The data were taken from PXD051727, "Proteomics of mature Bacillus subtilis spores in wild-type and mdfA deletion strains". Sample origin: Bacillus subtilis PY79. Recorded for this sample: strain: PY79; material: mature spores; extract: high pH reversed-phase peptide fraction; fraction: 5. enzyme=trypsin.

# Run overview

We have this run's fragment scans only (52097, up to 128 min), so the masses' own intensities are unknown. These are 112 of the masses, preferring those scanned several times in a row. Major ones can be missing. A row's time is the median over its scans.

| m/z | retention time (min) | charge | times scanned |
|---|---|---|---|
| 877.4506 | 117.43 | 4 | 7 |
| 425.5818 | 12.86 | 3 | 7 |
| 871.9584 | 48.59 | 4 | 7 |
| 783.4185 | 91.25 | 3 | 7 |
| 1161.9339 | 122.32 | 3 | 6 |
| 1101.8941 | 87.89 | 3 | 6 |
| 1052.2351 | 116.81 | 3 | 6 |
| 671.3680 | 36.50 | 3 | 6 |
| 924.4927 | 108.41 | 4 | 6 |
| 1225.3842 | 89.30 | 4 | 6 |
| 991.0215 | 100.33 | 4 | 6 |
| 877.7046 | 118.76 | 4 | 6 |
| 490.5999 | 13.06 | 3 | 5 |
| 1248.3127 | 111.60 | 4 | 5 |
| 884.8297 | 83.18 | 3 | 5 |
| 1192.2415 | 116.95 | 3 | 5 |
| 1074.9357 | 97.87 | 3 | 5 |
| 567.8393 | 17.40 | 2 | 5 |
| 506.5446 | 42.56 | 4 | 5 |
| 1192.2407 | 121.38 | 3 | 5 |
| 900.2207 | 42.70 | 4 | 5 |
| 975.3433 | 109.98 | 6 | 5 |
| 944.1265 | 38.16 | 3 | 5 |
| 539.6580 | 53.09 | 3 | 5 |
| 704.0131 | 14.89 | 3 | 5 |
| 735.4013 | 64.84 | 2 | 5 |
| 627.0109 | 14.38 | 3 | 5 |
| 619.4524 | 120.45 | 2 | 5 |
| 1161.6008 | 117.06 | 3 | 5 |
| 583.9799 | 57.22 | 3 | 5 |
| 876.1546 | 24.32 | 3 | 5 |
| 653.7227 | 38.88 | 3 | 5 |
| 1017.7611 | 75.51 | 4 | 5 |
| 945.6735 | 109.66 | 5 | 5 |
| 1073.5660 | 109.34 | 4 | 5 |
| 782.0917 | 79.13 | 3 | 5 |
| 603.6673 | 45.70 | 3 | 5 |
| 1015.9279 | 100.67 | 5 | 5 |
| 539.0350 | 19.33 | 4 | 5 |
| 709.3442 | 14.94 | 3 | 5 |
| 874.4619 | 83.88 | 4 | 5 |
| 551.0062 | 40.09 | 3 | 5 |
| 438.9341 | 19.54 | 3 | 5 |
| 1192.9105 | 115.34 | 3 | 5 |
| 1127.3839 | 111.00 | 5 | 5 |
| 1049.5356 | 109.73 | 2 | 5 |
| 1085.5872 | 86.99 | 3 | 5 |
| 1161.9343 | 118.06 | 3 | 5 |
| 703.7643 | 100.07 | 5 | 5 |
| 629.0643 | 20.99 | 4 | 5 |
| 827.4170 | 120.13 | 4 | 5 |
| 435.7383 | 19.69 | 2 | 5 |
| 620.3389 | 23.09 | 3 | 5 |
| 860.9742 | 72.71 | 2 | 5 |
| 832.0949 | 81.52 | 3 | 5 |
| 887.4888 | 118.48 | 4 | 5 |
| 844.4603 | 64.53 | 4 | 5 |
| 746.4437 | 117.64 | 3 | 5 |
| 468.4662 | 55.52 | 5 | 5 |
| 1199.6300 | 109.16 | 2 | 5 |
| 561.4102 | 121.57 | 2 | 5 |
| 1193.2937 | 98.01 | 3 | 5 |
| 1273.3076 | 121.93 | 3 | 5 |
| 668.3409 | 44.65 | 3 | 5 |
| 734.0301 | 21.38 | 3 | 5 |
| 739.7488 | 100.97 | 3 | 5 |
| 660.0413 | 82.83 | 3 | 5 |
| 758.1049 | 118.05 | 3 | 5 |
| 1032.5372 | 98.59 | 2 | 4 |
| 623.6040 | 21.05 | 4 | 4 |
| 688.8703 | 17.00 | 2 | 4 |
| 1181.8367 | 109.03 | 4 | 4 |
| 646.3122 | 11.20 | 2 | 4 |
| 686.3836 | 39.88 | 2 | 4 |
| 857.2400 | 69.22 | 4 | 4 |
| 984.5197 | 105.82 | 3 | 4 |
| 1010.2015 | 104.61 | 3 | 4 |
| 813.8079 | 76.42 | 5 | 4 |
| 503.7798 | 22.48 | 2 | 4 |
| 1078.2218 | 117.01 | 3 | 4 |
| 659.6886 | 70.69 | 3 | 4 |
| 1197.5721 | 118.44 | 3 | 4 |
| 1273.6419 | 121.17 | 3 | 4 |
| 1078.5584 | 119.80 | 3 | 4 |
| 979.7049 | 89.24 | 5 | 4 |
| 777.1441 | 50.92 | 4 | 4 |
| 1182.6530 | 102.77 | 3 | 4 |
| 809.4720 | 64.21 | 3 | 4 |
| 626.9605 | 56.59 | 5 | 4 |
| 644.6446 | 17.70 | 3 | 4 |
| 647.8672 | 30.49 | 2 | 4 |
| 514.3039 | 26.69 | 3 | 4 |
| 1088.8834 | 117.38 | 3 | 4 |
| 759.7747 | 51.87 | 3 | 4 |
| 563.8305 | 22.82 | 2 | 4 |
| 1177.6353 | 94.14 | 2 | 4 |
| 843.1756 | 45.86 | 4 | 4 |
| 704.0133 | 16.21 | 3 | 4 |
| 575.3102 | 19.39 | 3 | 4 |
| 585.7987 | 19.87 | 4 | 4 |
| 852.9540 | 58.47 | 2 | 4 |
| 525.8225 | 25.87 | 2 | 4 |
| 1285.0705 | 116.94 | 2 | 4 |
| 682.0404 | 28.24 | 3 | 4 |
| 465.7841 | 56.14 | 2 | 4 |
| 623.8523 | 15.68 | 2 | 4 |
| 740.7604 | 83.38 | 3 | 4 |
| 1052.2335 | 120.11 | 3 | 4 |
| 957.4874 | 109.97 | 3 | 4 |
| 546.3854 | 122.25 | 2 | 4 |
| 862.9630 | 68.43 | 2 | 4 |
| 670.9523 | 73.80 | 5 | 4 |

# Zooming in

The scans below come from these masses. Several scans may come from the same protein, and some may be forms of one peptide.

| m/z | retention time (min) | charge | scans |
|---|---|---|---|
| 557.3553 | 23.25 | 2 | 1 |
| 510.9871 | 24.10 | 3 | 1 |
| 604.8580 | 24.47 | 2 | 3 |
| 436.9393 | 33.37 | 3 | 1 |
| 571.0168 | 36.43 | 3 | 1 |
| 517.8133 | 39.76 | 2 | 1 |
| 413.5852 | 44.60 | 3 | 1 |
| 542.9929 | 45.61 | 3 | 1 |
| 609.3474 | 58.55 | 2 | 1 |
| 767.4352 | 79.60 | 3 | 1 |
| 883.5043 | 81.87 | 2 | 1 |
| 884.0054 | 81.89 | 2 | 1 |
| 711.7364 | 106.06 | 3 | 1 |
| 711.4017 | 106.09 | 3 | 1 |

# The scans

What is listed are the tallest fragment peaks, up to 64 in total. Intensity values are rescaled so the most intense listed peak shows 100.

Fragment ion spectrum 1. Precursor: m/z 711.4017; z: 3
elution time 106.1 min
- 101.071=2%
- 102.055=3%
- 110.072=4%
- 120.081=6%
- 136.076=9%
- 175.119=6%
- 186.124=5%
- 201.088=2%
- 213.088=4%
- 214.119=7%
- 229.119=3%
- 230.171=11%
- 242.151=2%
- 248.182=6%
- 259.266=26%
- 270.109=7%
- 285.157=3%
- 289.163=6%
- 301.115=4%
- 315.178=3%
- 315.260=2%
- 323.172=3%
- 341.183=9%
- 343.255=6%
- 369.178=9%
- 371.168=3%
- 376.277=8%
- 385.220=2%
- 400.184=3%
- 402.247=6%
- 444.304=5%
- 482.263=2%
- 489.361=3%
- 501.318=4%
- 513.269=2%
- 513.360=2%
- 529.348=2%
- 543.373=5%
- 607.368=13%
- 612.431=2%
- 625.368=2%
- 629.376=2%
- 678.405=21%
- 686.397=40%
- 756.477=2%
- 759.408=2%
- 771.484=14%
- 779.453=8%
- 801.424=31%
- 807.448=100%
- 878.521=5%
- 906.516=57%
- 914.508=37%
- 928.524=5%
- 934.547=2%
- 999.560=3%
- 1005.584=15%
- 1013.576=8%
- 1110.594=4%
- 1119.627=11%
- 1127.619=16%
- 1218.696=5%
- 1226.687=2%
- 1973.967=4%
Matched peaks: 101.071 (imm. Q); 102.055 (imm. E); 136.076 (imm. Y); 175.119 (y1); 186.124 (internal-VN-CO); 201.088 (internal-AE); 214.119 (internal-VN); 229.119 (internal-EV); 230.171 (tag ion); 285.157 (internal-GQV); 289.163 (y3); 301.115 (internal-DGQ); 315.260 (a1); 343.255 (b1); 385.220 (y4-NH3); 400.184 (internal-DGQV); 402.247 (y4); 444.304 (b2); 501.318 (y5); 607.368 (b3); 629.376 (y6); 678.405 (b4); 686.397 (y7); 779.453 (a5); 801.424 (y8); 807.448 (b5); 878.521 (a6); 906.516 (b6); 914.508 (y9); 1005.584 (b7); 1013.576 (y10); 1110.594 (y11-NH3); 1119.627 (b8); 1127.619 (y11); 1218.696 (b9); 1226.687 (y12)
Sequence: (+229.16)-LTYAEVVNVIDGQVLGGR
Match confidence: high, 99%
Source protein: Uncharacterized protein YtoI (ytoI, O34921)

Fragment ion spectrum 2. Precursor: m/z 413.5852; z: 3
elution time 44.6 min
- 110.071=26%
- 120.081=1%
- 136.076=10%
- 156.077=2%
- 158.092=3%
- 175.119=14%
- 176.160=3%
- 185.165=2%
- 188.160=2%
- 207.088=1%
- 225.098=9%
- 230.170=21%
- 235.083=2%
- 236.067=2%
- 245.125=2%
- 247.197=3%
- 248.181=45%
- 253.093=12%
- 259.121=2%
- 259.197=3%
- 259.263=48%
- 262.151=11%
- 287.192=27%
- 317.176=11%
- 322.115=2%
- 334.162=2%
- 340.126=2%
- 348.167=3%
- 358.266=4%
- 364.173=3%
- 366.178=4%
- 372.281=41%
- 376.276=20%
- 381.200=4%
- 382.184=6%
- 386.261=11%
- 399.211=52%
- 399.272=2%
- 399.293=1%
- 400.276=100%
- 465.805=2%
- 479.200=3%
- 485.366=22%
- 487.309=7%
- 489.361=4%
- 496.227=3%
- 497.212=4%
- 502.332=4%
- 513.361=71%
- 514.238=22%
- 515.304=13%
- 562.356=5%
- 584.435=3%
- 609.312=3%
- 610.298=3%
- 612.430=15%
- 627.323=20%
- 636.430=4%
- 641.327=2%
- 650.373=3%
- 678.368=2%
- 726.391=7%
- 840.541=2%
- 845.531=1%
Matched peaks: 110.071 (imm. H); 158.092 (y1-NH3); 175.119 (y1); 207.088 (internal-HS-H2O); 225.098 (internal-HS); 230.170 (tag ion); 245.125 (y2-NH3); 253.093 (internal-DH); 259.197 (a1); 262.151 (y2); 287.192 (b1); 322.115 (internal-DHS-H2O); 340.126 (internal-DHS); 366.178 (internal-LDH); 372.281 (a2); 381.200 (y3-H2O); 382.184 (y3-NH3); 399.211 (y3); 400.276 (b2); 485.366 (a3); 496.227 (y4-H2O); 497.212 (y4-NH3); 513.361 (b3); 514.238 (y4); 584.435 (a4); 609.312 (y5-H2O); 610.298 (y5-NH3); 612.430 (b4); 627.323 (y5); 726.391 (y6); 840.541 (b6)
Sequence: (+229.16)-GLIVLDHSR
Match confidence: high, 99%
Source protein: Putative triphosphatase YjbK (yjbK, O31609)

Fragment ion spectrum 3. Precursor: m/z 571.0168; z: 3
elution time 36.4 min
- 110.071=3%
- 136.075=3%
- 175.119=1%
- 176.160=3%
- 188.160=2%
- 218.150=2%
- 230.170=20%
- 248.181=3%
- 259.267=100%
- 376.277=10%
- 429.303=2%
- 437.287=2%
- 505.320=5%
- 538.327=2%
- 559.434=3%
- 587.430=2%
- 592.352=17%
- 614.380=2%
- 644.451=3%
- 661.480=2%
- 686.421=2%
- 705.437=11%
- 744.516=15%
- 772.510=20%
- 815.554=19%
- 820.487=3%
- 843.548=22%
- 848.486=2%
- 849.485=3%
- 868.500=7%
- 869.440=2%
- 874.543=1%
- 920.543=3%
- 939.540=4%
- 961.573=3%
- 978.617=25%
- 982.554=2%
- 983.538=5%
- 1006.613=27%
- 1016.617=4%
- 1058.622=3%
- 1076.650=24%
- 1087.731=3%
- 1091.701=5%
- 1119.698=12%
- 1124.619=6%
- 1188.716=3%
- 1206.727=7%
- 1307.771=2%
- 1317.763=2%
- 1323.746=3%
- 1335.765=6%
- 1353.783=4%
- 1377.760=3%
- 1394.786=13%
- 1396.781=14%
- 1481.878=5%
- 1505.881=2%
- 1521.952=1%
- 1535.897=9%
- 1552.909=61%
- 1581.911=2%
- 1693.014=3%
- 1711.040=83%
Matched peaks: 136.075 (imm. Y); 230.170 (tag ion); 376.277 (y1); 505.320 (y2); 559.434 (a1); 587.430 (b1); 592.352 (y3); 644.451 (b2); 705.437 (y4); 744.516 (a3); 772.510 (b3); 815.554 (a4); 843.548 (b4); 868.500 (y5); 939.540 (y6); 978.617 (a5); 1006.613 (b5); 1091.701 (a6); 1119.698 (b6); 1124.619 (y8); 1188.716 (b7-H2O); 1206.727 (b7); 1307.771 (a8); 1317.763 (b8-H2O); 1335.765 (b8); 1711.040 (p)
Sequence: (+229.16)-K(+229.16)GQAYLSEK(+229.16)
Match confidence: high, 99%
Source protein: tRNA(Met) cytidine acetate ligase (tmcAL, O34513)

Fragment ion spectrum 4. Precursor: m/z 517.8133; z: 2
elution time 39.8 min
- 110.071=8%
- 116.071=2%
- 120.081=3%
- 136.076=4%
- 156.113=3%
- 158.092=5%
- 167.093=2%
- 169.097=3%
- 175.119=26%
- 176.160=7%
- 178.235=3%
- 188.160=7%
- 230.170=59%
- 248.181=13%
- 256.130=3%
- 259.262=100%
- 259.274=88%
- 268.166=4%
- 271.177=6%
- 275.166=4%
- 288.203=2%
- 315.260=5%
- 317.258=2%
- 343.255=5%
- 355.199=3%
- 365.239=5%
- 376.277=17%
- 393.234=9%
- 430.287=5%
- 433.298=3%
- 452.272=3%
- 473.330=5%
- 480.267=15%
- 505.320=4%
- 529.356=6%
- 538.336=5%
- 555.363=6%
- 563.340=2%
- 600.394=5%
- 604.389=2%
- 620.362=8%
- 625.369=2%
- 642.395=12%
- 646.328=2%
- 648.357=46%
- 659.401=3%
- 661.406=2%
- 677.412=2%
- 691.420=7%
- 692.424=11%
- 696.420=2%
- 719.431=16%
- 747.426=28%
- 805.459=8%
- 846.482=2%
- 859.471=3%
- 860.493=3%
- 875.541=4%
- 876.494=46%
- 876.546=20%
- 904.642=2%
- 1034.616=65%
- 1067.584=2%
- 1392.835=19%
Matched peaks: 136.076 (imm. Y); 158.092 (y1-NH3); 175.119 (y1); 230.170 (tag ion); 256.130 (internal-SPA); 268.166 (internal-PAV); 271.177 (y2-NH3); 288.203 (y2); 355.199 (internal-SPAV); 365.239 (a1); 393.234 (b1); 452.272 (a2); 480.267 (b2); 538.336 (y5-NH3); 555.363 (y5); 620.362 (a4); 625.369 (y6-NH3); 642.395 (y6); 648.357 (b4); 719.431 (a5); 747.426 (b5); 1034.616 (p)
Sequence: (+229.16)-YSPAVLR
Match confidence: high, 99%
Source protein: Lipoamide acyltransferase component of branched-chain alpha-keto acid dehydrogenase complex (bfmBB, P37942)

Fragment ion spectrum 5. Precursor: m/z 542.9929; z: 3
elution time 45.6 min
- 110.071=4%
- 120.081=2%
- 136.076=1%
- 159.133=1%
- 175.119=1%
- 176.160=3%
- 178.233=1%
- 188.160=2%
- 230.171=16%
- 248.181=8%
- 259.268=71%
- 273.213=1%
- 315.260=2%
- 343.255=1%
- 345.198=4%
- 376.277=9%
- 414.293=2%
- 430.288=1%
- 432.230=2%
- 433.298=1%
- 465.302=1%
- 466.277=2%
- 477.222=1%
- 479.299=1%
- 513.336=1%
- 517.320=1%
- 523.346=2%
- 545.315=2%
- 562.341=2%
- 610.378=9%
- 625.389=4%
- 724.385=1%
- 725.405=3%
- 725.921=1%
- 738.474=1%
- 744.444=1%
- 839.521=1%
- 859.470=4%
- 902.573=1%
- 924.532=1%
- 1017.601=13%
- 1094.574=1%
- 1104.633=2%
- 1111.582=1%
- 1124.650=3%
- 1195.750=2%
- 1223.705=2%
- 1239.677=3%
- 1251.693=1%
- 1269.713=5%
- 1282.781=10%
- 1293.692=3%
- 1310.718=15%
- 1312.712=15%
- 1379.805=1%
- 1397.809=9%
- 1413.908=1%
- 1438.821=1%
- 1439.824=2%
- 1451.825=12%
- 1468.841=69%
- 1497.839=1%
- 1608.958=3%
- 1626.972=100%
Matched peaks: 120.081 (imm. F); 230.171 (tag ion); 345.198 (b1); 376.277 (y1); 432.230 (b2); 517.320 (a3); 523.346 (y2); 545.315 (b3); 610.378 (y3); 725.405 (y4); 902.573 (b4); 1017.601 (b5); 1104.633 (b6); 1195.750 (y6); 1223.705 (a7); 1251.693 (b7); 1282.781 (y7); 1626.972 (p)
Sequence: (+229.16)-N(+0.98)SIK(+229.16)DSFK(+229.16)
Match confidence: fairly high, 90%
Source protein: Lipoamide acyltransferase component of branched-chain alpha-keto acid dehydrogenase complex (bfmBB, P37942)

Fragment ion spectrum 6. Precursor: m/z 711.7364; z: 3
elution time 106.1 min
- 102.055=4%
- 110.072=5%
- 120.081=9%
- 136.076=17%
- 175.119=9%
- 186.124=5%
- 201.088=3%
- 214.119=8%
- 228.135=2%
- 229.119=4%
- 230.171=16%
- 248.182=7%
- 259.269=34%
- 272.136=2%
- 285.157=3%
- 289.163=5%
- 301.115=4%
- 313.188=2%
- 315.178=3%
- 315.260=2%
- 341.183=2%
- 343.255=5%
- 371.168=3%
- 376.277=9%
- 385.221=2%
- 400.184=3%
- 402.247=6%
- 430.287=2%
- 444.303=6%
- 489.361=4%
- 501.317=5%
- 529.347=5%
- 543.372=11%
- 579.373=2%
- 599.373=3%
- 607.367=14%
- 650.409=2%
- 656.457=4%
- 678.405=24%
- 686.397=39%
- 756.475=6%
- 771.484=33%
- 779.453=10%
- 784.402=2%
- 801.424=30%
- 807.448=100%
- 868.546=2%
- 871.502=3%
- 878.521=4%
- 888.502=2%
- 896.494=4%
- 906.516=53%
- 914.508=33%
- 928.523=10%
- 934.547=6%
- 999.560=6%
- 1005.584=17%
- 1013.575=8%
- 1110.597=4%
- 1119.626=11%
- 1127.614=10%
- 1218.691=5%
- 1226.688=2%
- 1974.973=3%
Matched peaks: 102.055 (imm. E); 136.076 (imm. Y); 175.119 (y1); 186.124 (internal-VN-CO); 201.088 (internal-AE); 214.119 (internal-VN); 228.135 (internal-QV); 229.119 (internal-EV); 230.171 (tag ion); 272.136 (y3-NH3); 285.157 (internal-GQV); 289.163 (y3); 301.115 (internal-DGQ); 313.188 (internal-VVN); 315.260 (a1); 343.255 (b1); 385.221 (y4-NH3); 400.184 (internal-DGQV); 402.247 (y4); 444.303 (b2); 501.317 (y5); 579.373 (a3); 607.367 (b3); 650.409 (a4); 678.405 (b4); 686.397 (y7); 779.453 (a5); 784.402 (y8-NH3); 801.424 (y8); 807.448 (b5); 878.521 (a6); 888.502 (b6-H2O); 896.494 (y9-H2O); 906.516 (b6); 914.508 (y9); 1005.584 (b7); 1013.575 (y10); 1110.597 (y11-NH3); 1119.626 (b8); 1127.614 (y11); 1218.691 (b9); 1226.688 (y12)
Sequence: (+229.16)-LTYAEVVNVIDGQVLGGR at M+1
Match confidence: high, 99%
Source protein: Uncharacterized protein YtoI (ytoI, O34921)

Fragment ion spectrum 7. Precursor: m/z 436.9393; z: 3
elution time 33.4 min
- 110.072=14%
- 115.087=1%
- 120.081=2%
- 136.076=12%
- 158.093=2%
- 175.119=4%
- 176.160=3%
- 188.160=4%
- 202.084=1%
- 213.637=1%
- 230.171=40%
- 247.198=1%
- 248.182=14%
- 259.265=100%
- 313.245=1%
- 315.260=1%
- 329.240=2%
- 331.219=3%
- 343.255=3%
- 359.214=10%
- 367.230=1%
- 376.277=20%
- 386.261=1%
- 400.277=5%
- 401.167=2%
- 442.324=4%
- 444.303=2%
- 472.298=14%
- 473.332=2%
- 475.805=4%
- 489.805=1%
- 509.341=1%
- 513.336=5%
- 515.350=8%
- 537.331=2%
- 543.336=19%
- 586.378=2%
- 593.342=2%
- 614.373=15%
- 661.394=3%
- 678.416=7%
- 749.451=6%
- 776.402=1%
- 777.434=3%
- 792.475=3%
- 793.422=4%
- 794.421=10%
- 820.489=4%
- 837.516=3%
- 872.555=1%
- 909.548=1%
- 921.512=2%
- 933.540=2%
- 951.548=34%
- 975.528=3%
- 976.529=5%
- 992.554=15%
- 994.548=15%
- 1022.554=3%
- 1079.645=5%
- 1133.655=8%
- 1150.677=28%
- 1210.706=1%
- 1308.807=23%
Matched peaks: 136.076 (imm. Y); 230.171 (tag ion); 331.219 (a1); 359.214 (b1); 376.277 (y1); 444.303 (a2); 472.298 (b2); 475.805 (y6++); 515.350 (y2-NH3); 543.336 (b3); 586.378 (a4); 614.373 (b4); 678.416 (y3-NH3); 749.451 (y4-NH3); 777.434 (b5); 820.489 (y5-NH3); 837.516 (y5); 933.540 (b6); 1308.807 (p)
Sequence: (+229.16)-ELAAYRK(+229.16)
Match confidence: high, 99%
Source protein: tRNA(Met) cytidine acetate ligase (tmcAL, O34513)

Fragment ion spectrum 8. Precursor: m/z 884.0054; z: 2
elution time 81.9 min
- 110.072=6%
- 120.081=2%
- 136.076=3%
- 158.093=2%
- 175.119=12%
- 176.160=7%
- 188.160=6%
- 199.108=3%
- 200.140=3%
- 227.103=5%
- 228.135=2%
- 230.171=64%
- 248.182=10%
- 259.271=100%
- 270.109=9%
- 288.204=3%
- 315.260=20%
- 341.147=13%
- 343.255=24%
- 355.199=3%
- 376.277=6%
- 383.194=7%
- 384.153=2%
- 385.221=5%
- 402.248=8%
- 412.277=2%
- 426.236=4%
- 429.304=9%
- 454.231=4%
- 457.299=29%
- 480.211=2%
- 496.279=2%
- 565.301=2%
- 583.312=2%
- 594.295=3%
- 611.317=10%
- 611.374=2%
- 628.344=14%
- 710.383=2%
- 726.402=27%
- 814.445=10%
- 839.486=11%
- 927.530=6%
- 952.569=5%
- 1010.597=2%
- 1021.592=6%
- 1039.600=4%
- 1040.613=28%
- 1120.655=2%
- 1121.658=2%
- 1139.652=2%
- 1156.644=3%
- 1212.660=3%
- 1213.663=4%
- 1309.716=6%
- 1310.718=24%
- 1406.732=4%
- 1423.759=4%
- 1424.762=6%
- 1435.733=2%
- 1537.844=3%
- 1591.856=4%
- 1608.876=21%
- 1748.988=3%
Matched peaks: 158.093 (y1-NH3); 175.119 (y1); 199.108 (internal-PE-CO); 200.140 (internal-NI-CO); 227.103 (internal-PE); 228.135 (internal-NI); 230.171 (tag ion); 270.109 (internal-PGD); 288.204 (y2); 315.260 (a1); 341.147 (internal-PEN); 343.255 (b1); 383.194 (internal-PGDL); 384.153 (internal-NPGD); 385.221 (y3-NH3); 402.248 (y3); 429.304 (a2); 454.231 (internal-PENI); 457.299 (b2); 496.279 (internal-PGDLI); 583.312 (internal-PGDLIS); 611.317 (y5-NH3); 611.374 (b4); 628.344 (y5); 710.383 (y6-NH3); 726.402 (b5); 814.445 (y7); 839.486 (b6); 927.530 (y8); 952.569 (b7); 1021.592 (b8-H2O); 1039.600 (b8); 1040.613 (y9); 1120.655 (b9-H2O); 1121.658 (b9-H2O 13C); 1212.660 (y11); 1213.663 (y11 13C); 1309.716 (y12); 1310.718 (y12 13C); 1406.732 (y13-NH3); 1423.759 (y13); 1424.762 (y13 13C)
Sequence: (+229.16)-LNPGDLISVPENIR at M+1
Match confidence: high, 99%
Source protein: Acireductone dioxygenase (mtnD, O31669)

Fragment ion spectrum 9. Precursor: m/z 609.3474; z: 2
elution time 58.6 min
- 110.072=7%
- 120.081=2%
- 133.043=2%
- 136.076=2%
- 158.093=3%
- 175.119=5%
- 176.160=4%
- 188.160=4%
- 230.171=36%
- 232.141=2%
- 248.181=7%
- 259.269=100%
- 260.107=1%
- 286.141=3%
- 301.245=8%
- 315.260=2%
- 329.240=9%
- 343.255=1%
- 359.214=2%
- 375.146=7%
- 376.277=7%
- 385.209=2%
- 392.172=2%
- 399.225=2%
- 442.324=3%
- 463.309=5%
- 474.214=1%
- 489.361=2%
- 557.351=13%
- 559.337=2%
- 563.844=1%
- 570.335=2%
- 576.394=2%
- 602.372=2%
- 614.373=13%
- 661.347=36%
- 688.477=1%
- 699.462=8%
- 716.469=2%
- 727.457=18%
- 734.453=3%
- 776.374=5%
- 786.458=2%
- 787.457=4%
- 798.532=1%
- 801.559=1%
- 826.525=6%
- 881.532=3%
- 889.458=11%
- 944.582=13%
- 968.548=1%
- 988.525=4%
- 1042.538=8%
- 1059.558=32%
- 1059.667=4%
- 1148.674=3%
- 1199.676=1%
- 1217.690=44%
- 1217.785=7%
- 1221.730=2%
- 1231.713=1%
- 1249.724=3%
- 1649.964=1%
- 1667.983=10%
Matched peaks: 133.043 (imm. C(cam)); 158.093 (y1-NH3); 175.119 (y1); 230.171 (tag ion); 232.141 (y2); 286.141 (internal-LDG); 301.245 (a1); 329.240 (b1); 375.146 (y3-NH3); 385.209 (internal-DGLV); 392.172 (y3); 399.225 (internal-LDGL); 442.324 (b2); 474.214 (y4-NH3); 557.351 (b3); 614.373 (b4); 661.347 (y6); 699.462 (a5); 727.457 (b5); 776.374 (y7); 798.532 (a6); 826.525 (b6); 889.458 (y8); 968.548 (b7-H2O); 1217.690 (p)
Sequence: (+229.16)-VLDGLVC(+57.02)GR
Match confidence: high, 99%
Source protein: Lipoamide acyltransferase component of branched-chain alpha-keto acid dehydrogenase complex (bfmBB, P37942)
Likely also present: (+229.16)-EK(+229.16)LDFGTISK(+229.16), 3+, precursor 609.04. Ions: 376.277 (y1); 463.309 (y2); 576.394 (y3); 716.469 (b2); 881.532 (y6); 944.582 (b4); 1148.674 (b6); 1249.724 (b7)

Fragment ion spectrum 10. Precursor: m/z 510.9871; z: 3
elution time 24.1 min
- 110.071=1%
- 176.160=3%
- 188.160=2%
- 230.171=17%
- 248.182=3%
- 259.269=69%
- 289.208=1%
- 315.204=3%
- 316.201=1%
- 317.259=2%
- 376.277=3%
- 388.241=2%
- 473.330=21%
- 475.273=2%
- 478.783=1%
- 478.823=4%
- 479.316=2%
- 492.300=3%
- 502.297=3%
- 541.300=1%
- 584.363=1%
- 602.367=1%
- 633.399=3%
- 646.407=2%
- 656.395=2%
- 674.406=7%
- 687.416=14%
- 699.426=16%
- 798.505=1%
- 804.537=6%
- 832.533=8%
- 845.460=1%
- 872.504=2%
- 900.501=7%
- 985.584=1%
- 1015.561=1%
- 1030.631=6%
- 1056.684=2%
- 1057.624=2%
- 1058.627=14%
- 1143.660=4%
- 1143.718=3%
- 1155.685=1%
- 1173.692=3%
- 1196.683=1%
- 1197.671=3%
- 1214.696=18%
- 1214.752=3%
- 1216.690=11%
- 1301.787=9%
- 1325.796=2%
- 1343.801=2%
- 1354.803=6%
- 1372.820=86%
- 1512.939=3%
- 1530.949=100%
Matched peaks: 230.171 (tag ion); 289.208 (a1); 376.277 (y1); 388.241 (b2); 473.330 (y2); 475.273 (b3); 584.363 (y3-H2O); 602.367 (y3); 699.426 (y4); 804.537 (a4); 832.533 (b4); 1030.631 (a6); 1056.684 (y5); 1058.627 (b6); 1143.718 (y6); 1155.685 (b7); 1214.752 (y7); 1530.949 (p)
Sequence: (+229.16)-SASK(+229.16)PEPK(+229.16)
Match confidence: high, 99%
Source protein: Lipoamide acyltransferase component of branched-chain alpha-keto acid dehydrogenase complex (bfmBB, P37942)

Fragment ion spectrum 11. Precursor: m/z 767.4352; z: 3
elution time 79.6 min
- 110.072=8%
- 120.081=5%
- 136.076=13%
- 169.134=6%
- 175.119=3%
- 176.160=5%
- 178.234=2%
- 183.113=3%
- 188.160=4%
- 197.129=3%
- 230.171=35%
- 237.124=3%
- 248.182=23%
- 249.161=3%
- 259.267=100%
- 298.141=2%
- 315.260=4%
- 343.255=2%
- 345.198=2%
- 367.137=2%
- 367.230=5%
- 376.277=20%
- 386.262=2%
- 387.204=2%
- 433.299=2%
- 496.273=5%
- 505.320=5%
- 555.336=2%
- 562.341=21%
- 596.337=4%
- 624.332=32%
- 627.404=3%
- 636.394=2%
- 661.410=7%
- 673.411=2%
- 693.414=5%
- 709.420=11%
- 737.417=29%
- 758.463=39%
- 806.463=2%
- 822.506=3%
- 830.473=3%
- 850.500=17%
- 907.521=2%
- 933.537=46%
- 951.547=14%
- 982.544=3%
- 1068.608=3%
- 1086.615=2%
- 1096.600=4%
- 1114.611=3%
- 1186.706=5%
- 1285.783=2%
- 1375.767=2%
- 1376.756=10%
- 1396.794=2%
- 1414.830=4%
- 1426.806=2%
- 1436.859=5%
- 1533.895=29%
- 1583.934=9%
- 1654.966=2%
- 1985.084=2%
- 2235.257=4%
Matched peaks: 110.072 (imm. H); 136.076 (imm. Y); 169.134 (internal-PV-CO); 197.129 (internal-PV); 230.171 (tag ion); 367.230 (b1); 376.277 (y1); 496.273 (b2); 505.320 (y2); 562.341 (y3); 596.337 (a3); 624.332 (b3); 661.410 (y4); 709.420 (a4); 737.417 (b4); 758.463 (y5); 822.506 (a5); 830.473 (y13-NH3++); 850.500 (b5); 933.537 (b6-H2O); 951.547 (b6); 1086.615 (a7); 1096.600 (b7-H2O); 1114.611 (b7)
Sequence: (+229.16)-HEQILTYIDSLPVGEK(+229.16)
Match confidence: high, 99%
Source protein: Uncharacterized protein YtoI (ytoI, O34921)

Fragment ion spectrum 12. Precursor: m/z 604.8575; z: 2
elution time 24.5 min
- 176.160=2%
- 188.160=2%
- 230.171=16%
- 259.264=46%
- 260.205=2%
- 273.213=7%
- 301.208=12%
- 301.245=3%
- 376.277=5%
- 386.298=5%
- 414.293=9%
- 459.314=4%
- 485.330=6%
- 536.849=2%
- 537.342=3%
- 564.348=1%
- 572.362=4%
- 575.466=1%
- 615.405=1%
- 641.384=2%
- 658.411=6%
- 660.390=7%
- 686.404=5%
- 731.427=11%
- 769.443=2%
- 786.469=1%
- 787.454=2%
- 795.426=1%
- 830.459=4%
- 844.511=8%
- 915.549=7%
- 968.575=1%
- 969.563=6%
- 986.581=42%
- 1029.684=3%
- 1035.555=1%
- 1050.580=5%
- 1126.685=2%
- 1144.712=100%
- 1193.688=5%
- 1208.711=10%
Matched peaks: 230.171 (tag ion); 273.213 (a1); 301.208 (b1); 376.277 (y1); 386.298 (a2); 414.293 (b2); 459.314 (y2-CH4SO); 485.330 (b3); 572.362 (b4); 658.411 (a5); 660.390 (y4-CH4SO); 686.404 (b5); 731.427 (y5-CH4SO); 769.443 (b6-CH4SO); 795.426 (y5); 844.511 (y6-CH4SO); 1208.711 (p)
Sequence: (+229.16)-AIASNM(+15.99)K(+229.16)
Match confidence: fairly high, 90%
Source protein: Lipoamide acyltransferase component of branched-chain alpha-keto acid dehydrogenase complex (bfmBB, P37942)

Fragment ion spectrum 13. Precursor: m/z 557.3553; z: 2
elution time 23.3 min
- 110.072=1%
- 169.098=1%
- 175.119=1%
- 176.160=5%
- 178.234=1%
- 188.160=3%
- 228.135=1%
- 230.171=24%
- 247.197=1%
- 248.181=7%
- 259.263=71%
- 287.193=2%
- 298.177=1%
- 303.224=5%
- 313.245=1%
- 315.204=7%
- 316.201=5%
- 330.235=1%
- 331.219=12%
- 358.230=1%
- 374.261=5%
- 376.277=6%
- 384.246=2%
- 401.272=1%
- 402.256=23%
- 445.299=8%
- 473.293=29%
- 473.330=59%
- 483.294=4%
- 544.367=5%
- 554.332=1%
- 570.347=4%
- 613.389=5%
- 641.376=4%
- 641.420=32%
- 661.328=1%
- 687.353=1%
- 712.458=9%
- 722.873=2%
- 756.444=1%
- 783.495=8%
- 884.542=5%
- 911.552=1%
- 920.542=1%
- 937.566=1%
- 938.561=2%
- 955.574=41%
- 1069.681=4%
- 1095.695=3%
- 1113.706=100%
Matched peaks: 169.098 (internal-AP); 230.171 (tag ion); 303.224 (a1); 331.219 (b1); 374.261 (a2); 376.277 (y1); 384.246 (b2-H2O); 402.256 (b2); 445.299 (a3); 473.293 (b3); 473.330 (y2); 544.367 (y3); 570.347 (b4); 641.420 (y4); 712.458 (y5); 783.495 (y6); 1113.706 (p)
Sequence: (+229.16)-TAAPAPK(+229.16)
Match confidence: high, 99%
Source protein: Lipoamide acyltransferase component of branched-chain alpha-keto acid dehydrogenase complex (bfmBB, P37942)

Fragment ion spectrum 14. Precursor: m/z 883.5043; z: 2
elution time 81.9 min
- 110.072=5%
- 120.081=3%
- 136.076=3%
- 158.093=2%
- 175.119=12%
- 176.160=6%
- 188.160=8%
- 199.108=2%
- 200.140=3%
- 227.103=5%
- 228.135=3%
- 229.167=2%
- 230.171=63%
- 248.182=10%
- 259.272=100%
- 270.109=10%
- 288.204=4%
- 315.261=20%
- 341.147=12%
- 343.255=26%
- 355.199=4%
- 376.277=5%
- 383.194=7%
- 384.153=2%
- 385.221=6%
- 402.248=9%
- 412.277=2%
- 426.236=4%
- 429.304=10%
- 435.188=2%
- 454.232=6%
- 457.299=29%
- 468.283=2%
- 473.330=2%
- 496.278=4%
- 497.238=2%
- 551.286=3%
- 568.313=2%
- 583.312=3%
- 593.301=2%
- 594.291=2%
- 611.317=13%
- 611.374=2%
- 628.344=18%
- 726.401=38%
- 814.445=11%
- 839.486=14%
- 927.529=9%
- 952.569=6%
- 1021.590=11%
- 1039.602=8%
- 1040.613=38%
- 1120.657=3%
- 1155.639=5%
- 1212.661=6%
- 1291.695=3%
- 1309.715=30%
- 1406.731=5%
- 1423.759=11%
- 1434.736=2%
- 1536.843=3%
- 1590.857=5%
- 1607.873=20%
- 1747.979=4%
Matched peaks: 158.093 (y1-NH3); 175.119 (y1); 199.108 (internal-PE-CO); 200.140 (internal-NI-CO); 227.103 (internal-PE); 228.135 (internal-NI); 230.171 (tag ion); 270.109 (internal-PGD); 288.204 (y2); 315.261 (a1); 341.147 (internal-PEN); 343.255 (b1); 383.194 (internal-PGDL); 384.153 (internal-NPGD); 385.221 (y3-NH3); 402.248 (y3); 429.304 (a2); 454.232 (internal-PENI); 457.299 (b2); 496.278 (internal-PGDLI); 583.312 (internal-PGDLIS); 611.317 (y5-NH3); 611.374 (b4); 628.344 (y5); 726.401 (b5); 814.445 (y7); 839.486 (b6); 927.529 (y8); 952.569 (b7); 1021.590 (b8-H2O); 1039.602 (b8); 1040.613 (y9); 1120.657 (b9-H2O); 1155.639 (y10); 1212.661 (y11); 1291.695 (y12-H2O); 1309.715 (y12); 1406.731 (y13-NH3); 1423.759 (y13)
Sequence: (+229.16)-LNPGDLISVPENIR
Match confidence: high, 99%
Source protein: Acireductone dioxygenase (mtnD, O31669)

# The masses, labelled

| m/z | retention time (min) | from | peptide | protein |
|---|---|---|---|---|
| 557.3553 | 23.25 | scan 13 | (+229.16)-TAAPAPK(+229.16) | bfmBB |
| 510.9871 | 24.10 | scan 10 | (+229.16)-SASK(+229.16)PEPK(+229.16) | bfmBB |
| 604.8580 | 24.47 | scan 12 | (+229.16)-AIASNM(+15.99)K(+229.16) | bfmBB |
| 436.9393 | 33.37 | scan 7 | (+229.16)-ELAAYRK(+229.16) | tmcAL |
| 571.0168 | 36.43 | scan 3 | (+229.16)-K(+229.16)GQAYLSEK(+229.16) | tmcAL |
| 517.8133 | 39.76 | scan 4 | (+229.16)-YSPAVLR | bfmBB |
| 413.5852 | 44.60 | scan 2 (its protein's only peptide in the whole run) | (+229.16)-GLIVLDHSR | yjbK (rests on one peptide) |
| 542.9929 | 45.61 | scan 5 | (+229.16)-N(+0.98)SIK(+229.16)DSFK(+229.16) | bfmBB |
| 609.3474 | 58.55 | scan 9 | (+229.16)-VLDGLVC(+57.02)GR | bfmBB |
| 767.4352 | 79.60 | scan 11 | (+229.16)-HEQILTYIDSLPVGEK(+229.16) | ytoI |
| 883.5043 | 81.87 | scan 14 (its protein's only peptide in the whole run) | (+229.16)-LNPGDLISVPENIR | mtnD (rests on one peptide) |
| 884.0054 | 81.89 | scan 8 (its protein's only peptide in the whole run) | (+229.16)-LNPGDLISVPENIR at M+1 | mtnD (rests on one peptide) |
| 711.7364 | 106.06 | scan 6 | (+229.16)-LTYAEVVNVIDGQVLGGR at M+1 | ytoI |
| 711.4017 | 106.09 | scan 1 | (+229.16)-LTYAEVVNVIDGQVLGGR | ytoI |

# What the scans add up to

- Scans 1, 6 and 11: 2 peptides of Uncharacterized protein YtoI (ytoI, O34921). These scans cover residues 5-20 and 72-89 of its 439 residues.
- Scans 3 and 7: 2 peptides of tRNA(Met) cytidine acetate ligase (tmcAL, O34513). These scans cover residues 233-239 and 343-351 of its 415 residues.
- Scans 4, 5, 9, 10, 12 and 13: 6 peptides of Lipoamide acyltransferase component of branched-chain alpha-keto acid dehydrogenase complex (bfmBB, P37942). These scans cover residues 117-123, 168-182, 205-211, 236-243 and 397-405 of its 424 residues.